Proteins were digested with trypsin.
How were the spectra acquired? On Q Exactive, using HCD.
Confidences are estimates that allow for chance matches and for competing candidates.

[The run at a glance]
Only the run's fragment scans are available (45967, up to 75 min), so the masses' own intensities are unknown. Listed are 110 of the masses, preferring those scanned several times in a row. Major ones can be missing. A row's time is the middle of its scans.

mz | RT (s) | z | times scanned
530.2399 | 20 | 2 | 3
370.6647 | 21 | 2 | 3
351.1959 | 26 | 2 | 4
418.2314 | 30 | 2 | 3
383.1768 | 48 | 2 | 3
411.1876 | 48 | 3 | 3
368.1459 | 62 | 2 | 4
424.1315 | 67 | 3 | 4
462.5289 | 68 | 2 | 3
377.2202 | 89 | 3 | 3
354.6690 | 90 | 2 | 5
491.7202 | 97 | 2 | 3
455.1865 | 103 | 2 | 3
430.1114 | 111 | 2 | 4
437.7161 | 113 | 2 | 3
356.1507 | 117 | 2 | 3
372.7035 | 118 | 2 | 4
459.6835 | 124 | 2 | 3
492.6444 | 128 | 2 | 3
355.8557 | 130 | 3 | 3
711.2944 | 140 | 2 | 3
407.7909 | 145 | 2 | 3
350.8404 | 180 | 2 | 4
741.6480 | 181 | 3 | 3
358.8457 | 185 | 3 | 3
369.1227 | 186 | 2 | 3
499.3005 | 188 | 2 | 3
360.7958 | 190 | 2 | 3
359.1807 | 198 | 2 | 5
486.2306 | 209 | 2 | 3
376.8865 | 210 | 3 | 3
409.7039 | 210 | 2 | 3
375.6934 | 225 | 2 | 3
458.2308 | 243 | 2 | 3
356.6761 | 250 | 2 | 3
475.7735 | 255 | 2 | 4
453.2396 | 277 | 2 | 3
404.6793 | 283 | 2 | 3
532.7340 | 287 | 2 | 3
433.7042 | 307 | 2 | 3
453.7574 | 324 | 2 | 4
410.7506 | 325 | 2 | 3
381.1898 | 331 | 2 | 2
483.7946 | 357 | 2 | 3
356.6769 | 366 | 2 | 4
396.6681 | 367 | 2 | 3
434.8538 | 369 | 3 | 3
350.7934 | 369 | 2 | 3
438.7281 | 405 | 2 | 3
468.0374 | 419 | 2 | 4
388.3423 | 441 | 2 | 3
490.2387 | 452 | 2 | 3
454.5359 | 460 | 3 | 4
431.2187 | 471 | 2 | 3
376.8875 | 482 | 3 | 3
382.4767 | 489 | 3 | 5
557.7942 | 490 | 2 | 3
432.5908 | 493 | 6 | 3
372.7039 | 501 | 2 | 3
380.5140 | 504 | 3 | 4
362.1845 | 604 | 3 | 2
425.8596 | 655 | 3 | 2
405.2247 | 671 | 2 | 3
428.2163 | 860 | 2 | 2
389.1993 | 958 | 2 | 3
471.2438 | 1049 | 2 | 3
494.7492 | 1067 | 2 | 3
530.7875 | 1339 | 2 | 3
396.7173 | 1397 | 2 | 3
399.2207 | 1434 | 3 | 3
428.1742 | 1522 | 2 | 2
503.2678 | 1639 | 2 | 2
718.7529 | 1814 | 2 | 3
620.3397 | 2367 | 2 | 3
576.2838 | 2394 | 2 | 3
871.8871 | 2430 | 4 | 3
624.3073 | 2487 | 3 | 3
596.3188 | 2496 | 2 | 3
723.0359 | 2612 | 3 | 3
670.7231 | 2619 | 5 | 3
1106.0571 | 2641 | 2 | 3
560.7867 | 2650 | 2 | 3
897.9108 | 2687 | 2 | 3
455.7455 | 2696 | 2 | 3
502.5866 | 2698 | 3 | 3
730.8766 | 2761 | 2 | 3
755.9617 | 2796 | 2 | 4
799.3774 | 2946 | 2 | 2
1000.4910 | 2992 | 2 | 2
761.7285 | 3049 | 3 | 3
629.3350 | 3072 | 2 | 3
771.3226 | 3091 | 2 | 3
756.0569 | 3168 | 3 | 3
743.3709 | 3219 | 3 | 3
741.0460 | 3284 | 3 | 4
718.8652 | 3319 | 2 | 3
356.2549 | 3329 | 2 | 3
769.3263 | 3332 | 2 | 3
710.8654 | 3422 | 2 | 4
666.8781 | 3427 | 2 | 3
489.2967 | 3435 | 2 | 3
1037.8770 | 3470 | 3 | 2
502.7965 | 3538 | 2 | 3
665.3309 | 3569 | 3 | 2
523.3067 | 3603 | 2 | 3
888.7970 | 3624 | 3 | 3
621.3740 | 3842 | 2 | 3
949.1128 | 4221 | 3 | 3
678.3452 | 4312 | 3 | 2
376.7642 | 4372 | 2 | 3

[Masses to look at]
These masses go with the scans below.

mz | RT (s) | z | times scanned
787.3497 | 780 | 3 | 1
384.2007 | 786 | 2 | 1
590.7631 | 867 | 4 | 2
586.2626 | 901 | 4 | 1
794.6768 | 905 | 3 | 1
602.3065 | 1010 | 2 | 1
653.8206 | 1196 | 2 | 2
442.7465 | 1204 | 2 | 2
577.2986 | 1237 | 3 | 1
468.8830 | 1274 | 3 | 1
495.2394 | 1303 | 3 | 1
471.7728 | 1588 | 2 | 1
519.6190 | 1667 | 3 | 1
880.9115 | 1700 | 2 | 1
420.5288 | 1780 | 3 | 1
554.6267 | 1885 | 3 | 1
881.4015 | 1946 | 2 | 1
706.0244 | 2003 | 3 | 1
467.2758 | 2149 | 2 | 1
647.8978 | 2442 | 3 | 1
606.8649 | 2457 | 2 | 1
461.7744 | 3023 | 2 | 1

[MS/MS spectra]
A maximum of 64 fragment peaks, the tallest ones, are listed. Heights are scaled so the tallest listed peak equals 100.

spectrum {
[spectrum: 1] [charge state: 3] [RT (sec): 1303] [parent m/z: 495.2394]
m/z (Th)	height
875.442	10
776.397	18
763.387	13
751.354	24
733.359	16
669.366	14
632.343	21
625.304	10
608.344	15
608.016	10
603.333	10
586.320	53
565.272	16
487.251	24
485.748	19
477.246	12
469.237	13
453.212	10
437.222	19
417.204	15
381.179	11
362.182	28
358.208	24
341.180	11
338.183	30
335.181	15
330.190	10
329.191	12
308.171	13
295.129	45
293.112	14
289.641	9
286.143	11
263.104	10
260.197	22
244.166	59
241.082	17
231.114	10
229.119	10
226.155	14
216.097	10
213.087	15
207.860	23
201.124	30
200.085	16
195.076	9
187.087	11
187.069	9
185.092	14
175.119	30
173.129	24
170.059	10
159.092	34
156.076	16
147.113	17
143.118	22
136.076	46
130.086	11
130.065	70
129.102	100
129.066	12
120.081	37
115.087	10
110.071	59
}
Assignment: GLHEAGWM(ox)VENPK
Chance of being right: 99%
Could also be: n/a
Ions assigned: {"y(1)": 147.113, "y(2)": 244.166, "y(3)": 358.208, "y(4)": 487.251, "y(5)": 586.320, "y(6)": 733.359, "b(3)": 308.171, "b(6)": 565.272, "b(7)": 751.354, "y(1)-H2O": 129.102, "y(1)-NH3": 130.086, "y(2)-H2O": 226.155, "y(3)-NH3": 341.180, "y(4)-H2O": 469.237, "a(2)": 143.118, "imm(H)": 110.071, "imm(W)": 159.092}

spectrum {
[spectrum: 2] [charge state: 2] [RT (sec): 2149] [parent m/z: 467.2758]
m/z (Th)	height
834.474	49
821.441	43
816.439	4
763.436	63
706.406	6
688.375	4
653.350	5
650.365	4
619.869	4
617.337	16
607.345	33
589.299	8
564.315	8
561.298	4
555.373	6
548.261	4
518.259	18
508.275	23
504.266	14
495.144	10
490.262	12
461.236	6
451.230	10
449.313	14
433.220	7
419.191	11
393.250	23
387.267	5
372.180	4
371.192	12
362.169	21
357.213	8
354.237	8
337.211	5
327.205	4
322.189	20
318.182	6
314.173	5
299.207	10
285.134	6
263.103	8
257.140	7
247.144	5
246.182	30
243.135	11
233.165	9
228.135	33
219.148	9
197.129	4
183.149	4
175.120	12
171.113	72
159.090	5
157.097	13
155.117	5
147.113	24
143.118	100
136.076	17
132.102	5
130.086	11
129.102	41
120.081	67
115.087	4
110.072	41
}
Assignment: VAGVVDFVK
Chance of being right: 99%
Could also be: n/a
Ions assigned: {"y(1)": 147.113, "y(2)": 246.182, "y(3)": 393.250, "y(4)": 508.275, "y(5)": 607.345, "y(7)": 763.436, "y(8)": 834.474, "b(2)": 171.113, "b(3)": 228.135, "b(4)": 327.205, "y(1)-H2O": 129.102, "y(1)-NH3": 130.086, "y(4)-H2O": 490.262, "a(2)": 143.118, "a(4)": 299.207, "internal GV": 157.097, "internal FV-CO": 219.148, "internal FV": 247.144, "internal DF": 263.103, "internal VVD": 314.173, "internal VDF": 362.169, "internal GVVD": 371.192, "imm(F)": 120.081}

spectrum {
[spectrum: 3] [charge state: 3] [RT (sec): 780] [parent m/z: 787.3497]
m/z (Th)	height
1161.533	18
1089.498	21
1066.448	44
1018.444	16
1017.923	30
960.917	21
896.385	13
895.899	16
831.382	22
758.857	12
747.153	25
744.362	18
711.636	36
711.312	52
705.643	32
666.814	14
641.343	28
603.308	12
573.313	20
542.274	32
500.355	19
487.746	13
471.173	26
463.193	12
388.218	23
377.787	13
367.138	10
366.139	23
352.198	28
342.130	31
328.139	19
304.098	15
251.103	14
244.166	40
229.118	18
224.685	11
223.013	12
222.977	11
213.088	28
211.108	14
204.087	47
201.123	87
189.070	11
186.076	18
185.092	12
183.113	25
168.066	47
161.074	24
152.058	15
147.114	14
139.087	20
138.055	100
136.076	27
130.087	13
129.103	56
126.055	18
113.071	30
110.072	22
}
Assignment: EVPDEEAEETAADEDDDKKPK
Chance of being right: 99%
Could also be: n/a
Ions assigned: {"y(1)": 147.114, "y(2)": 244.166, "y(4)": 500.355, "y(8)++": 487.746, "y(9)": 1089.498, "y(12)++": 666.814, "y(15)++": 831.382, "y(16)++": 895.899, "y(18)++": 1017.923, "y(19)++": 1066.448, "y(19)+++": 711.312, "b(2)": 229.118, "y(1)-H2O": 129.103, "y(1)-NH3": 130.087, "b(2)-H2O": 211.108, "a(2)": 201.123, "internal PDE": 342.130, "internal PDEE": 471.173}

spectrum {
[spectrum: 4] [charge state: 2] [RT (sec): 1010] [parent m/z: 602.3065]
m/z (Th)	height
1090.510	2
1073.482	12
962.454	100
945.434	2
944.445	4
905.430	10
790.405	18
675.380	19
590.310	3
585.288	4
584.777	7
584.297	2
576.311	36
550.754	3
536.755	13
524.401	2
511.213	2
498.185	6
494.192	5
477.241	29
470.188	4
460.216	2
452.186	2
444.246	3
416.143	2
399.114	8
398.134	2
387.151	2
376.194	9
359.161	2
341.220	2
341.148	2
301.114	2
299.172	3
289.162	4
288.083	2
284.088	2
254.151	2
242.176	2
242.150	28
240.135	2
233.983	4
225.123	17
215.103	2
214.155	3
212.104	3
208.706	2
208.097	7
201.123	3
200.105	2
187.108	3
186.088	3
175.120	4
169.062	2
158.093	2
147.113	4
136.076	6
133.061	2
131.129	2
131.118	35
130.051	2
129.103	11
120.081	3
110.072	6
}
Assignment: LQGDDVVTSGGR
Chance of being right: 99%
Could also be: n/a
Ions assigned: {"y(1)": 175.120, "y(3)": 289.162, "y(4)": 376.194, "y(5)": 477.241, "y(6)": 576.311, "y(7)": 675.380, "y(8)": 790.405, "y(9)": 905.430, "y(10)": 962.454, "y(11)": 1090.510, "b(2)": 242.150, "b(3)": 299.172, "y(1)-NH3": 158.093, "y(5)-NH3": 460.216, "y(10)-H2O": 944.445, "y(10)-NH3": 945.434, "y(11)-NH3": 1073.482, "y(11)-H2O++": 536.755, "b(2)-NH3": 225.123, "b(5)-H2O": 511.213, "a(2)": 214.155, "internal QG": 186.088, "internal DV-CO": 187.108, "internal VT": 201.123, "internal DV": 215.103, "internal GDD": 288.083, "internal QGD": 301.114, "internal GDDV": 387.151, "internal QGDD": 416.143}

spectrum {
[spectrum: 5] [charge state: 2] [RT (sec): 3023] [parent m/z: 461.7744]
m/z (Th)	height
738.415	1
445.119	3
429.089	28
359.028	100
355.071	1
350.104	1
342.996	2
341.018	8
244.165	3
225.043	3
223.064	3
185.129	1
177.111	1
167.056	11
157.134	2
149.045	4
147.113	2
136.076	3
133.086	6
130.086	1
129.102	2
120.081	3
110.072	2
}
Assignment: IAFLSFPK
Chance of being right: 55%
Could also be: other, probability 45%
Ions assigned: {"y(1)": 147.113, "y(2)": 244.165, "y(6)": 738.415, "b(2)": 185.129, "y(1)-H2O": 129.102, "y(1)-NH3": 130.086, "a(2)": 157.134, "imm(F)": 120.081}

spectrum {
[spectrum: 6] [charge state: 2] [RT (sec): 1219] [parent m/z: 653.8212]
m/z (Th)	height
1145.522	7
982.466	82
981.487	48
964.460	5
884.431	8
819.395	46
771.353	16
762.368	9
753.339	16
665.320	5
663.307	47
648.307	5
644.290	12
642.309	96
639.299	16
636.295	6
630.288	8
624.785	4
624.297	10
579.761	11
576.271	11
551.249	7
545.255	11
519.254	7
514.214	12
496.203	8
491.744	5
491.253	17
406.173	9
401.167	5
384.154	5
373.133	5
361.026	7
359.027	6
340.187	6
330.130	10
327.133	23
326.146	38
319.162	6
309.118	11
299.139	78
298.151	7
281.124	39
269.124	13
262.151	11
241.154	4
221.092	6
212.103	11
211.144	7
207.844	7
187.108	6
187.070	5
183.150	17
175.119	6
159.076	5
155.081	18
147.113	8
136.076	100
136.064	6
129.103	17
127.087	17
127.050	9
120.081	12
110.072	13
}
Assignment: GPGNPIEPPEGDK
Chance of being right: 55%
Could also be: GPGNPIEPPADDK, probability 45%
More than one sequence is compatible with the scan.
Ions assigned (first sequence): {"y(1)": 147.113, "y(3)": 319.162, "y(5)": 545.255, "y(6)": 642.309, "y(7)": 771.353, "y(8)": 884.431, "y(9)": 981.487, "y(9)++": 491.253, "b(2)": 155.081, "b(3)": 212.103, "b(4)": 326.146, "b(7)": 665.320, "b(8)": 762.368, "y(1)-H2O": 129.103, "y(6)-H2O": 624.297, "y(7)-H2O": 753.339, "y(9)-NH3": 964.460, "b(4)-NH3": 309.118, "b(5)-NH3": 406.173, "b(6)-NH3": 519.254, "b(7)-NH3": 648.307, "a(2)": 127.087, "a(4)": 298.151, "internal PGN": 269.124, "internal PIE": 340.187, "internal PPEGD": 496.203}

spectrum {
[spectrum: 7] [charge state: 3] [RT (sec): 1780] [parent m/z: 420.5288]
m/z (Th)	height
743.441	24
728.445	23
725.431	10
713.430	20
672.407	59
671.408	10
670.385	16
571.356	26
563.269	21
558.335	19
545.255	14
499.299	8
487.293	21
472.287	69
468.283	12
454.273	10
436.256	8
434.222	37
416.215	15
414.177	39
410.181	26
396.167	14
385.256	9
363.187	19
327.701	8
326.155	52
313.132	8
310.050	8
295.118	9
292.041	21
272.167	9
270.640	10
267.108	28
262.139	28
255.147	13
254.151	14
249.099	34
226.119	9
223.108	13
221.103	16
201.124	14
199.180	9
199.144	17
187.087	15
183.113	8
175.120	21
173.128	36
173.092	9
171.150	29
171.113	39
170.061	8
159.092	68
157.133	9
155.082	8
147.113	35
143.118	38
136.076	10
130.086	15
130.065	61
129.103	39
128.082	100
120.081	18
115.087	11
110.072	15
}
Assignment: EHFPWEATDK
Chance of being right: 99%
Could also be: n/a
Ions assigned: {"y(1)": 147.113, "y(2)": 262.139, "y(3)": 363.187, "y(4)": 434.222, "y(5)": 563.269, "b(2)": 267.108, "b(3)": 414.177, "y(1)-H2O": 129.103, "y(1)-NH3": 130.086, "y(3)-H2O++": 173.092, "y(4)-H2O": 416.215, "y(5)-H2O": 545.255, "b(2)-H2O": 249.099, "b(3)-H2O": 396.167, "imm(H)": 110.072, "imm(F)": 120.081, "imm(W)": 159.092}

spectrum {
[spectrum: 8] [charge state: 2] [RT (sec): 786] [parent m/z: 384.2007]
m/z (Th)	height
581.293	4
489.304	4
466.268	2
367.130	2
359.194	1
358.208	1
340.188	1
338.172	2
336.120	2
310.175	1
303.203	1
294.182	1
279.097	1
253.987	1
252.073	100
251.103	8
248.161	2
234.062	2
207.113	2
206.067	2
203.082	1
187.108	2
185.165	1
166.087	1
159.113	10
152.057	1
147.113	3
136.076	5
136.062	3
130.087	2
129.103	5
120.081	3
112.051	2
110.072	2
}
Assignment: SVDYGVK
Chance of being right: 70%
Could also be: other, probability 30%
Ions assigned: {"y(1)": 147.113, "y(3)": 303.203, "y(4)": 466.268, "y(5)": 581.293, "b(2)": 187.108, "y(1)-H2O": 129.103, "y(1)-NH3": 130.087, "a(2)": 159.113, "imm(Y)": 136.076}

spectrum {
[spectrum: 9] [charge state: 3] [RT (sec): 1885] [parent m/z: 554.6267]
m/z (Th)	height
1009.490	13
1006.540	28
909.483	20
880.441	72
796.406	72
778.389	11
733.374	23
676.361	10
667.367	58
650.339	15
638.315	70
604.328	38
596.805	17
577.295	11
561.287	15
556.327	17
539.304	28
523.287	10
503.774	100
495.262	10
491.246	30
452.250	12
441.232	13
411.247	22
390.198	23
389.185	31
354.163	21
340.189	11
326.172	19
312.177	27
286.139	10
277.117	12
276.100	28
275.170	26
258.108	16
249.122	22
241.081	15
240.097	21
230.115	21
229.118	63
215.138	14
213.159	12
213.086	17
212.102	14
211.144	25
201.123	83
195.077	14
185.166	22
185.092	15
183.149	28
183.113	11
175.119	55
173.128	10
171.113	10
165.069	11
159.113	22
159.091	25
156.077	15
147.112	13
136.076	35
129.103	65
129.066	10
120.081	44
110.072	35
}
Assignment: QEIVADPLEQQVHR
Chance of being right: 99%
Could also be: n/a
Ions assigned: {"y(1)": 175.119, "y(2)": 312.177, "y(3)": 411.247, "y(4)": 539.304, "y(5)": 667.367, "y(6)": 796.406, "y(7)": 909.483, "y(8)": 1006.540, "y(8)++": 503.774, "y(9)++": 561.287, "y(10)++": 596.805, "b(2)": 258.108, "y(5)-NH3": 650.339, "y(6)-H2O": 778.389, "y(8)-NH3++": 495.262, "b(2)-H2O": 240.097, "b(2)-NH3": 241.081, "b(3)-NH3": 354.163, "b(4)-H2O": 452.250, "b(5)-H2O": 523.287, "b(6)-H2O": 638.315, "a(2)": 230.115, "internal VA": 171.113, "internal PL-CO": 183.149, "internal DP-CO": 185.092, "internal IV-CO": 185.166, "internal PL": 211.144, "internal DP": 213.086, "internal IV": 213.159, "internal VAD": 286.139, "internal DPL": 326.172, "imm(H)": 110.072}

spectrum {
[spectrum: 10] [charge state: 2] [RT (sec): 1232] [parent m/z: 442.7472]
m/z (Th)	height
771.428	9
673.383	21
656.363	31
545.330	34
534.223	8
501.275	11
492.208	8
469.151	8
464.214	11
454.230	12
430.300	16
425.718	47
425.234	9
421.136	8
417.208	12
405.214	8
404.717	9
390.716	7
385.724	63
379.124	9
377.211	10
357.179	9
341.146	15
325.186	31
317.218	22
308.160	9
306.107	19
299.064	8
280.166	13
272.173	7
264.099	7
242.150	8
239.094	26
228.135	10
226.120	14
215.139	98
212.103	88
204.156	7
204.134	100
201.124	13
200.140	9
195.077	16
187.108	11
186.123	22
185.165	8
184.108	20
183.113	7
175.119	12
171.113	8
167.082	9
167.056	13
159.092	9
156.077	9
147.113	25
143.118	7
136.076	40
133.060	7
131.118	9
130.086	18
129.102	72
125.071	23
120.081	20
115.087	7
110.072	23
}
Assignment: NPQDLIGK
Chance of being right: 99%
Could also be: n/a
Ions assigned: {"y(1)": 147.113, "y(2)": 204.134, "y(3)": 317.218, "y(4)": 430.300, "y(5)": 545.330, "y(6)": 673.383, "y(7)++": 385.724, "b(2)": 212.103, "y(1)-H2O": 129.102, "y(1)-NH3": 130.086, "y(2)-H2O": 186.123, "y(2)-NH3": 187.108, "y(6)-NH3": 656.363, "y(7)-NH3++": 377.211, "b(2)-NH3": 195.077, "a(2)": 184.108, "internal PQD": 341.146, "internal QDL": 357.179, "internal PQDL": 454.230}

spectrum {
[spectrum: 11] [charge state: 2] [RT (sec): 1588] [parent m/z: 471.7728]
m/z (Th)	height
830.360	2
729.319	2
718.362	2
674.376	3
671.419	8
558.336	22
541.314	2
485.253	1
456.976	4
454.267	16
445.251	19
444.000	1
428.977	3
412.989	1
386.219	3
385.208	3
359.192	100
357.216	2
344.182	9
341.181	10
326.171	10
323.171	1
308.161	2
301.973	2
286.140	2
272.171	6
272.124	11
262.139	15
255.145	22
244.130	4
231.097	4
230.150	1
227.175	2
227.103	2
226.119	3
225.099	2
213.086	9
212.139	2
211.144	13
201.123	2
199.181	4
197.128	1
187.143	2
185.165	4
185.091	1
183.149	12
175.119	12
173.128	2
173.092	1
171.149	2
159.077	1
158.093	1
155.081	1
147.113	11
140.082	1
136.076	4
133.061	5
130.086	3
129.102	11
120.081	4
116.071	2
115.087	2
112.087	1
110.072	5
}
Assignment: GDVIIGVNR
Chance of being right: 98%
Could also be: n/a
Ions assigned: {"y(1)": 175.119, "y(4)": 445.251, "y(5)": 558.336, "y(6)": 671.419, "b(3)": 272.124, "b(4)": 385.208, "y(1)-NH3": 158.093, "y(5)-NH3": 541.314, "a(3)": 244.130, "a(4)": 357.216, "imm(R-NH3)": 112.087}

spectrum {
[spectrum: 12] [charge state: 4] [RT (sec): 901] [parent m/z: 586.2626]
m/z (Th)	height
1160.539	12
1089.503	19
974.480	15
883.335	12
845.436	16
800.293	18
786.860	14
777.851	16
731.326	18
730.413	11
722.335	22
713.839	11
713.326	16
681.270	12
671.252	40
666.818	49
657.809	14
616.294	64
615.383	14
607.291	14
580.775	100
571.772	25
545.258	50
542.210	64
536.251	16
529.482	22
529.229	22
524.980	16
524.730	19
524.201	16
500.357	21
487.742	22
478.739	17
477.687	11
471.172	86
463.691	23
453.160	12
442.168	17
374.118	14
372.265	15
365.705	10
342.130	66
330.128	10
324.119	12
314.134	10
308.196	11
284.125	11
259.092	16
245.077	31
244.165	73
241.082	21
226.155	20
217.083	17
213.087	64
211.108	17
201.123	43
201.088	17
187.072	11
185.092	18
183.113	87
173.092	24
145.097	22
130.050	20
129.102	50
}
Compared with scan 3, this peptide measures about 18.01 Da lighter. Shared peaks include scan 3's y(2), y(4), y(8)++, y(9) and y(12)++.
Assignment: EVPDEEAEE(-h2o)TAADEDDDKKPK
Chance of being right: 55%
Could also be: EVPDEEAE(-h2o)ETAADEDDDKKPK, probability 15%; EVPDEEAEET(-h2o)AADEDDDKKPK, probability 10%; other, probability 20%
The site of the modification is ambiguous.
Ions assigned (first sequence): {"y(2)": 244.165, "y(3)": 372.265, "y(4)": 500.357, "y(5)": 615.383, "y(5)++": 308.196, "y(6)": 730.413, "y(6)++": 365.705, "y(7)": 845.436, "y(8)": 974.480, "y(8)++": 487.742, "y(9)": 1089.503, "y(9)++": 545.258, "y(10)": 1160.539, "y(10)++": 580.775, "y(11)++": 616.294, "y(12)++": 666.818, "y(13)++": 722.335, "y(14)++": 786.860, "y(19)++++": 529.229, "y(1)-H2O": 129.102, "y(2)-H2O": 226.155, "y(8)-H2O++": 478.739, "y(9)-H2O++": 536.251, "y(10)-H2O++": 571.772, "y(11)-H2O++": 607.291, "y(12)-H2O++": 657.809, "y(13)-H2O++": 713.326, "y(14)-H2O++": 777.851, "b(2)-H2O": 211.108, "b(6)-H2O": 681.270, "a(2)": 201.123, "internal TA-CO": 145.097, "internal TA": 173.092, "internal PD-CO": 185.092, "internal AD": 187.072, "internal EA": 201.088, "internal PD": 213.087, "internal DE-CO": 217.083, "internal EE(-h2o)": 241.082, "internal DE": 245.077, "internal EE": 259.092, "internal E(-h2o)TA": 284.125, "internal PDE-H2O": 324.119, "internal EEA": 330.128, "internal PDE": 342.130, "internal DEE": 374.118, "internal PDEE": 471.172, "internal PDEEA": 542.210, "internal PDEEAE": 671.252, "y(19)++++ isotope": 529.482}

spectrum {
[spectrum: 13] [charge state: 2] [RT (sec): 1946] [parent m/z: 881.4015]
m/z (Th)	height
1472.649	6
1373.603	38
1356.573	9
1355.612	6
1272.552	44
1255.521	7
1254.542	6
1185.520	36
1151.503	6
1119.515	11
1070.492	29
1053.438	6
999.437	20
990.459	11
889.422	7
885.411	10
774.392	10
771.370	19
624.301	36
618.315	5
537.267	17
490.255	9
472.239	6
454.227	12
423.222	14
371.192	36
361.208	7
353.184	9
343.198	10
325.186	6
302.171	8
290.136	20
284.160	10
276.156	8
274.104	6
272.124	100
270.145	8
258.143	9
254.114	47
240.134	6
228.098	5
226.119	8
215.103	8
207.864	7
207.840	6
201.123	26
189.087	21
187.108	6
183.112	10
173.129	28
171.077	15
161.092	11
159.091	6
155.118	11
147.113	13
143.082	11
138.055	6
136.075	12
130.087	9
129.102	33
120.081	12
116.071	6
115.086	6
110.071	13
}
Assignment: TSTVTSN(deam)ANNFSNFEK
Chance of being right: 98%
Could also be: n/a
Ions assigned: {"y(1)": 147.113, "y(2)": 276.156, "y(3)": 423.222, "y(4)": 537.267, "y(5)": 624.301, "y(6)": 771.370, "y(7)": 885.411, "y(9)": 1070.492, "y(10)": 1185.520, "y(11)": 1272.552, "y(12)": 1373.603, "b(2)": 189.087, "b(3)": 290.136, "b(5)": 490.255, "y(1)-H2O": 129.102, "y(1)-NH3": 130.087, "y(2)-H2O": 258.143, "y(11)-H2O": 1254.542, "y(11)-NH3": 1255.521, "y(12)-NH3": 1356.573, "b(2)-H2O": 171.077, "b(3)-H2O": 272.124, "b(4)-H2O": 371.192, "b(5)-H2O": 472.239, "a(2)": 161.092, "internal TV-CO": 173.129, "internal TV-H2O": 183.112, "internal TV": 201.123, "internal SN(deam)A": 274.104, "internal TVT-H2O": 284.160, "internal TVT": 302.171, "imm(F)": 120.081}

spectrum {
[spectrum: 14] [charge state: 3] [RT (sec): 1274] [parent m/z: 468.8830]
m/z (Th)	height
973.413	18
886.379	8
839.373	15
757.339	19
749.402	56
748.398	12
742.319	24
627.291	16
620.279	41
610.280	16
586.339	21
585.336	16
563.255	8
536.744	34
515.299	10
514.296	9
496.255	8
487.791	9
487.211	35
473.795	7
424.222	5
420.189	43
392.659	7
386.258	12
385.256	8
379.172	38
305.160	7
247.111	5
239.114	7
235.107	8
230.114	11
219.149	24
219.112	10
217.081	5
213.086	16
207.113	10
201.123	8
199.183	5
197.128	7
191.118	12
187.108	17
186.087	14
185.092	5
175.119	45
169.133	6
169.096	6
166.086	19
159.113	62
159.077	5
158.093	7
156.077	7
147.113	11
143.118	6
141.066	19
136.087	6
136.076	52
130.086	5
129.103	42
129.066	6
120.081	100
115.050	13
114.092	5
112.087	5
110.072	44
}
Assignment: GGAFVSEHGSWDR
Chance of being right: 99%
Could also be: n/a
Ions assigned: {"y(1)": 175.119, "y(4)": 563.255, "y(5)": 620.279, "y(6)": 757.339, "y(6)++": 379.172, "y(7)": 886.379, "y(8)": 973.413, "y(8)++": 487.211, "y(9)++": 536.744, "y(10)++": 610.280, "b(2)": 115.050, "b(3)": 186.087, "a(3)": 158.093, "imm(H)": 110.072, "imm(R-NH3)": 112.087, "imm(F)": 120.081}
Further peaks fit a co-eluting peptide: VPDMSAYR/2 at m/z 469.72, with b(2) 197.128, y(4) 496.255, y(5) 627.291, y(6) 742.319, y(7) 839.373

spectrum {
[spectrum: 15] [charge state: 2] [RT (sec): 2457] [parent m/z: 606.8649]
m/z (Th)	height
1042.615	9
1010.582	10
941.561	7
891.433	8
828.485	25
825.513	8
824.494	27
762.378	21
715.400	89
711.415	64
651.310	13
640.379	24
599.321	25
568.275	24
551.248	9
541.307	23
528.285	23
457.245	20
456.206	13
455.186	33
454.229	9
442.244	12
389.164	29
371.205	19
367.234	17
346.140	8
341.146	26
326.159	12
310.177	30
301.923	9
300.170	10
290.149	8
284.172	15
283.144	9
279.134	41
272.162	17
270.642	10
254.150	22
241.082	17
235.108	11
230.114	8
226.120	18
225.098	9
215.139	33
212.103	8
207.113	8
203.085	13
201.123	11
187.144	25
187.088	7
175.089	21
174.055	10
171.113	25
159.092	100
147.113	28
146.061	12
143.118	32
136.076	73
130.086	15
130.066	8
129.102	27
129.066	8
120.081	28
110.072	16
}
Assignment: AVTLLPQTELK
Chance of being right: 99%
Could also be: n/a
Ions assigned: {"y(1)": 147.113, "y(6)": 715.400, "y(7)": 828.485, "y(8)": 941.561, "y(9)": 1042.615, "b(2)": 171.113, "b(3)": 272.162, "b(8)": 824.494, "y(1)-H2O": 129.102, "y(1)-NH3": 130.086, "b(3)-H2O": 254.150, "b(4)-H2O": 367.234, "a(2)": 143.118}
Further peaks fit a co-eluting peptide: NPQDITQEEYAAFYK/3 at m/z 606.29, with b(2) 212.103, y(2) 310.177, b(4) 455.186, y(3) 457.245, y(4) 528.285, b(5) 568.275, y(5) 599.321, y(7) 891.433

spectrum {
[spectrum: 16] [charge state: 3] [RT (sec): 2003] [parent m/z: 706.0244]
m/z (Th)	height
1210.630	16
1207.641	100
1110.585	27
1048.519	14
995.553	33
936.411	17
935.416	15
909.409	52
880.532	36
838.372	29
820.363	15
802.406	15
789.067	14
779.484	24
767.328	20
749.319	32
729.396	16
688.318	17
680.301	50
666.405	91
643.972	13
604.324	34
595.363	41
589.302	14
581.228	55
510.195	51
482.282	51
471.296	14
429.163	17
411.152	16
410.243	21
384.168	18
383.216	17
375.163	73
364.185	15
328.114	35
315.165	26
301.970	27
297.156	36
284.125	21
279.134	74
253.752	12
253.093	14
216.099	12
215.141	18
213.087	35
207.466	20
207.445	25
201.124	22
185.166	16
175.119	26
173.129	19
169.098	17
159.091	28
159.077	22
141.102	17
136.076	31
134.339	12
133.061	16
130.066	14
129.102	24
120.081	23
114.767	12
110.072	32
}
Assignment: HDEGAAVSAAPDDTLAIVHAR
Chance of being right: 99%
Could also be: n/a
Ions assigned: {"y(1)": 175.119, "y(3)": 383.216, "y(4)": 482.282, "y(5)": 595.363, "y(6)": 666.405, "y(7)": 779.484, "y(8)": 880.532, "y(9)": 995.553, "y(10)": 1110.585, "y(11)": 1207.641, "y(11)++": 604.324, "b(2)": 253.093, "b(5)": 510.195, "b(6)": 581.228, "b(7)": 680.301, "b(8)": 767.328, "b(8)++": 384.168, "b(9)": 838.372, "b(10)": 909.409, "b(8)-H2O": 749.319, "b(8)-H2O++": 375.163, "b(9)-H2O": 820.363, "internal AP-CO": 141.102, "internal SA": 159.077, "internal AP": 169.098, "internal PD": 213.087, "internal APD": 284.125, "internal PDD": 328.114, "internal PDDT": 429.163, "imm(H)": 110.072}

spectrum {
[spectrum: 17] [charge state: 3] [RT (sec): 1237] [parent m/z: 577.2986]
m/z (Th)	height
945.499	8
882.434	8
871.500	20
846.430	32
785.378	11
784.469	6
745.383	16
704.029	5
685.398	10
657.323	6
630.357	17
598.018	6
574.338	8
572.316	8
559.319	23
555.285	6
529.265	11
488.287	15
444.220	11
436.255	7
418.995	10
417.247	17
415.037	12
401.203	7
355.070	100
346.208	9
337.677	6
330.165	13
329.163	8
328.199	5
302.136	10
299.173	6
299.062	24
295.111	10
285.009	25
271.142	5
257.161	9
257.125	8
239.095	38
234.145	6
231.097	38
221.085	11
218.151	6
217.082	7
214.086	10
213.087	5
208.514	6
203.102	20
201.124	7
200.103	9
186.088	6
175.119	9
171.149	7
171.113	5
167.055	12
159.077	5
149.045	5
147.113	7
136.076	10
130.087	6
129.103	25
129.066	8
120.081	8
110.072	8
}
Assignment: TEVAQQQVTDAAAAQAK
Chance of being right: 99%
Could also be: n/a
Ions assigned: {"y(1)": 147.113, "y(2)": 218.151, "y(3)": 346.208, "y(4)": 417.247, "y(5)": 488.287, "y(6)": 559.319, "y(7)": 630.357, "y(8)": 745.383, "y(9)": 846.430, "y(10)": 945.499, "b(2)": 231.097, "b(3)": 330.165, "b(4)": 401.203, "b(5)": 529.265, "b(6)": 657.323, "b(7)": 785.378, "y(1)-H2O": 129.103, "y(1)-NH3": 130.087, "y(2)-NH3": 201.124, "y(3)-H2O": 328.199, "b(2)-H2O": 213.087, "a(2)": 203.102, "internal AAQ": 271.142, "internal VAQ": 299.173}

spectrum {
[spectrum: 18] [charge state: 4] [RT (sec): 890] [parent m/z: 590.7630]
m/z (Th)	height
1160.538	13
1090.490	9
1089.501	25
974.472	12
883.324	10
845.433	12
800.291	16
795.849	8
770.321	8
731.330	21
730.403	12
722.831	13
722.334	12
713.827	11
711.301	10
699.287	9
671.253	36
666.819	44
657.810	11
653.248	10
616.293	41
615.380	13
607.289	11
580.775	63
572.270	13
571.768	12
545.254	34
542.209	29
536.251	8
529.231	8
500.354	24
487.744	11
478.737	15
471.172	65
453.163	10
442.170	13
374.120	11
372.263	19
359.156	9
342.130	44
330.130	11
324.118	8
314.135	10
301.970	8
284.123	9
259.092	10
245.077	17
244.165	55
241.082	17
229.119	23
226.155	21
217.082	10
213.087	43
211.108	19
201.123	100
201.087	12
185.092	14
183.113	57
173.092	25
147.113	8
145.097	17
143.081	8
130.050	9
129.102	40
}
Same neutral mass as scan 3, at another charge, but 2 min later. The peaks in common include scan 3's b(2), y(1), y(2), y(4), y(8)++, y(9), y(12)++ and y(19)+++.
Assignment: EVPDEEAEETAADEDDDKKPK
Chance of being right: 99%
Could also be: n/a
Ions assigned: {"y(1)": 147.113, "y(2)": 244.165, "y(3)": 372.263, "y(4)": 500.354, "y(5)": 615.380, "y(6)": 730.403, "y(7)": 845.433, "y(8)": 974.472, "y(8)++": 487.744, "y(9)": 1089.501, "y(9)++": 545.254, "y(10)": 1160.538, "y(10)++": 580.775, "y(11)++": 616.293, "y(12)++": 666.819, "y(13)++": 731.330, "y(14)++": 795.849, "y(19)+++": 711.301, "b(2)": 229.119, "b(6)": 699.287, "b(7)": 770.321, "y(1)-H2O": 129.102, "y(2)-H2O": 226.155, "y(8)-H2O++": 478.737, "y(9)-H2O++": 536.251, "y(10)-H2O++": 571.768, "y(10)-NH3++": 572.270, "y(11)-H2O++": 607.289, "y(12)-H2O++": 657.810, "y(13)-H2O++": 722.334, "y(13)-NH3++": 722.831, "b(2)-H2O": 211.108, "a(2)": 201.123, "internal AA": 143.081, "internal TA-CO": 145.097, "internal TA": 173.092, "internal PD-CO": 185.092, "internal EA": 201.087, "internal PD": 213.087, "internal DE-CO": 217.082, "internal EE-H2O": 241.082, "internal DE": 245.077, "internal EE": 259.092, "internal PDE-H2O": 324.118, "internal EEA": 330.130, "internal PDE": 342.130, "internal DDK": 359.156, "internal DEE": 374.120, "internal PDEE": 471.172, "internal PDEEA": 542.209, "internal PDEEAE": 671.253}

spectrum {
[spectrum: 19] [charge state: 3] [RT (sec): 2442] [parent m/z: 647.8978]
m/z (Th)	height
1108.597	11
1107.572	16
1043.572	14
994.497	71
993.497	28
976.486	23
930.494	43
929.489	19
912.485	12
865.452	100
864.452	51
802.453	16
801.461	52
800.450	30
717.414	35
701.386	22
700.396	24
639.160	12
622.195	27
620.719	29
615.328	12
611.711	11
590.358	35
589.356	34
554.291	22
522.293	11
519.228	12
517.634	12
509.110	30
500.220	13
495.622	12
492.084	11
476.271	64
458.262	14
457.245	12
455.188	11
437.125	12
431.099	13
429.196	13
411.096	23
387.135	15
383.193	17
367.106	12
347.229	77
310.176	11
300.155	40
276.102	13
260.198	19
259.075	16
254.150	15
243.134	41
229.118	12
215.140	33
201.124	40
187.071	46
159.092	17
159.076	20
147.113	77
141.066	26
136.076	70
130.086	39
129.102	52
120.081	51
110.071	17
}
Assignment: not identified
A peptide near this m/z would explain some peaks: ADLEM(ox)QIESLK/2 at m/z 646.82, with y(1) 147.113, b(2) 187.071, y(2) 260.198, b(3) 300.155, y(3) 347.229, b(4) 429.196, y(4) 476.271, y(5) 589.356, y(6) 717.414, y(7) 864.452, y(8) 993.497

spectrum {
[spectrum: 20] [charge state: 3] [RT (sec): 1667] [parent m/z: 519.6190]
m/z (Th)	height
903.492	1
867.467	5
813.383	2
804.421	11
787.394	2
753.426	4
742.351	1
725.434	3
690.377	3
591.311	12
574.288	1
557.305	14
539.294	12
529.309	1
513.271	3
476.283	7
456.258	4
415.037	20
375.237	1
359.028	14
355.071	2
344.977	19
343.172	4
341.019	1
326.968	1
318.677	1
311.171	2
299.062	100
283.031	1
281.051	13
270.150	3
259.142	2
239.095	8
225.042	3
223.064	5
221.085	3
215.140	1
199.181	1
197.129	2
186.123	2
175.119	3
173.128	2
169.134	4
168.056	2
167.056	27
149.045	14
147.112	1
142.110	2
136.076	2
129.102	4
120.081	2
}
Assignment: RADITPVNVDTVTR
Chance of being right: 99%
Could also be: n/a
Ions assigned: {"y(1)": 175.119, "y(3)": 375.237, "y(4)": 476.283, "y(5)": 591.311, "y(6)": 690.377, "y(7)": 804.421, "y(8)": 903.492, "b(3)": 343.172, "b(4)": 456.258, "b(5)": 557.305, "b(7)": 753.426, "b(8)": 867.467, "y(2)-NH3": 259.142, "y(5)-NH3": 574.288, "y(7)-NH3": 787.394, "b(5)-H2O": 539.294, "b(5)-H2O++": 270.150, "b(6)-H2O++": 318.677, "a(5)": 529.309, "a(7)": 725.434, "internal PVN": 311.171}

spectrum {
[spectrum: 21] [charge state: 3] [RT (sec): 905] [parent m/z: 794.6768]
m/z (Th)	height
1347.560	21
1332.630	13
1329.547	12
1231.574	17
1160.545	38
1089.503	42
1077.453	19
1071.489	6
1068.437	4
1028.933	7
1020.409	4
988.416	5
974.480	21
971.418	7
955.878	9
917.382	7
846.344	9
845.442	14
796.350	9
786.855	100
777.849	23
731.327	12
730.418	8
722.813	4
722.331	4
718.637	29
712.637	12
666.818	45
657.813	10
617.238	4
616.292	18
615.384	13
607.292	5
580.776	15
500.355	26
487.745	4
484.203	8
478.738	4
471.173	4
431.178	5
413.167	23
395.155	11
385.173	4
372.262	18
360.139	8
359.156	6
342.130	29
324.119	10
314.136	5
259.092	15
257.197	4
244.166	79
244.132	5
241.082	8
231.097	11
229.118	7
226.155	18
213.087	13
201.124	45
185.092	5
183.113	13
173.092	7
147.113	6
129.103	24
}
Against scan 3, the neutral mass is about 21.98 Da heavier. The peaks in common include that scan's b(2), y(1), y(2), y(4), y(8)++, y(9) and y(12)++. Moved by the same mass, divided by the ion's charge: that scan's y(18)++ to 1028.933, y(19)++ to 1077.453, y(19)+++ to 718.637.
Assignment: EVPDEEAEETAADEDDDKKPK with a sodium ion in place of a proton (+21.982 Da) (unlocalised)
Chance of being right: 90%
Could also be: n/a
Ions assigned: {"y(1)": 147.113, "y(2)": 244.166, "y(3)": 372.262, "y(4)": 500.355, "y(5)": 615.384, "y(6)": 730.418, "y(7)": 845.442, "y(8)": 974.480, "y(8)++": 487.745, "y(9)": 1089.503, "y(10)": 1160.545, "y(10)++": 580.776, "y(11)": 1231.574, "y(11)++": 616.292, "y(12)": 1332.630, "y(12)++": 666.818, "y(17)++": 971.418, "y(18)++": 1028.933, "y(19)++": 1077.453, "y(19)+++": 718.637, "b(2)": 229.118, "y(1)-H2O": 129.103, "y(2)-H2O": 226.155, "y(8)-H2O++": 478.738, "y(9)-H2O": 1071.489, "y(11)-H2O++": 607.292, "y(12)-H2O++": 657.813, "y(13)-H2O++": 722.331, "y(18)-NH3++": 1020.409, "y(19)-H2O++": 1068.437, "a(2)": 201.124, "internal TA": 173.092, "internal PD-CO": 185.092, "internal PD": 213.087, "internal ET": 231.097, "internal EE-H2O": 241.082, "internal KK": 257.197, "internal EE": 259.092, "internal PDE-H2O": 324.119, "internal PDE": 342.130, "internal DDK": 359.156, "internal PDEE": 471.173}

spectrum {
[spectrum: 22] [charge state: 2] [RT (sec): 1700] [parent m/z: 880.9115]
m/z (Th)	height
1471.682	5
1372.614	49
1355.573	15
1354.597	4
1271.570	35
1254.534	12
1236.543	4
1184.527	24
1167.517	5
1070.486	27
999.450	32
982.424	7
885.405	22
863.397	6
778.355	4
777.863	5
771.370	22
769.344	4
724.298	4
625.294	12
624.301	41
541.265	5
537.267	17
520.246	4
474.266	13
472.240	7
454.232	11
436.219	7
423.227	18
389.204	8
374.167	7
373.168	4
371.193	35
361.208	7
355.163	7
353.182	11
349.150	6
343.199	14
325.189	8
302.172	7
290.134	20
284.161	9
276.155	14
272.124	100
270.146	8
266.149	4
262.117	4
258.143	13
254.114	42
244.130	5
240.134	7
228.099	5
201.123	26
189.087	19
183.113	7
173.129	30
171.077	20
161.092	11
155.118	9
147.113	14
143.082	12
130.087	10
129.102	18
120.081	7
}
Against scan 13, this peptide measures about 0.98 Da lighter. Recurring here: that scan's y(1), y(2), y(3), y(4), y(5), y(6), y(7) and y(9). Moved by the same mass: scan 13's y(10) to 1184.527, y(11) to 1271.570, y(12) to 1372.614.
Assignment: TSTVTSNANNFSNFEK
Chance of being right: 99%
Could also be: n/a
Ions assigned: {"y(1)": 147.113, "y(2)": 276.155, "y(3)": 423.227, "y(4)": 537.267, "y(5)": 624.301, "y(6)": 771.370, "y(7)": 885.405, "y(8)": 999.450, "y(9)": 1070.486, "y(10)": 1184.527, "y(11)": 1271.570, "y(12)": 1372.614, "y(13)": 1471.682, "b(2)": 189.087, "b(3)": 290.134, "b(4)": 389.204, "y(1)-H2O": 129.102, "y(1)-NH3": 130.087, "y(2)-H2O": 258.143, "y(4)-NH3": 520.246, "y(8)-NH3": 982.424, "y(10)-NH3": 1167.517, "y(11)-NH3": 1254.534, "y(12)-H2O": 1354.597, "y(12)-NH3": 1355.573, "y(14)-H2O++": 777.863, "y(14)-NH3++": 778.355, "b(2)-H2O": 171.077, "b(3)-H2O": 272.124, "b(4)-H2O": 371.193, "b(5)-H2O": 472.240, "a(2)": 161.092, "a(4)": 361.208, "internal TV-CO": 173.129, "internal TV-H2O": 183.113, "internal TV": 201.123, "internal NF": 262.117, "internal TVT-H2O": 284.161, "internal TVT": 302.172, "internal NFS": 349.150, "internal TSNA": 374.167, "imm(F)": 120.081}

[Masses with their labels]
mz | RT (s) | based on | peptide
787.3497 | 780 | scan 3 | EVPDEEAEETAADEDDDKKPK
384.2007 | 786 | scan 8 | SVDYGVK (uncertain)
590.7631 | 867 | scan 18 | EVPDEEAEETAADEDDDKKPK
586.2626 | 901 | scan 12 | EVPDEEAEE(-h2o)TAADEDDDKKPK (uncertain)
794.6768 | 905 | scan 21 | EVPDEEAEETAADEDDDKKPK + a sodium ion in place of a proton (+21.982 Da) (site open)
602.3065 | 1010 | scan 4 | LQGDDVVTSGGR
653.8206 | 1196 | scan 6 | GPGNPIEPPEGDK (uncertain)
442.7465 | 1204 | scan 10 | NPQDLIGK
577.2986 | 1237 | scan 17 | TEVAQQQVTDAAAAQAK
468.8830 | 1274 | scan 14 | GGAFVSEHGSWDR
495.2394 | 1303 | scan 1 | GLHEAGWM(ox)VENPK
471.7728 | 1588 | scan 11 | GDVIIGVNR
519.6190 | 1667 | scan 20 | RADITPVNVDTVTR
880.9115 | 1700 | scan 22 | TSTVTSNANNFSNFEK
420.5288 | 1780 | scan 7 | EHFPWEATDK
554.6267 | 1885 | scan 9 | QEIVADPLEQQVHR
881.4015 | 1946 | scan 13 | TSTVTSN(deam)ANNFSNFEK
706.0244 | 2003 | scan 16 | HDEGAAVSAAPDDTLAIVHAR
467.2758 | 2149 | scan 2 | VAGVVDFVK
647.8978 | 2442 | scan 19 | unassigned
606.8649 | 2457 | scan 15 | AVTLLPQTELK
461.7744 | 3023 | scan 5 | IAFLSFPK (uncertain)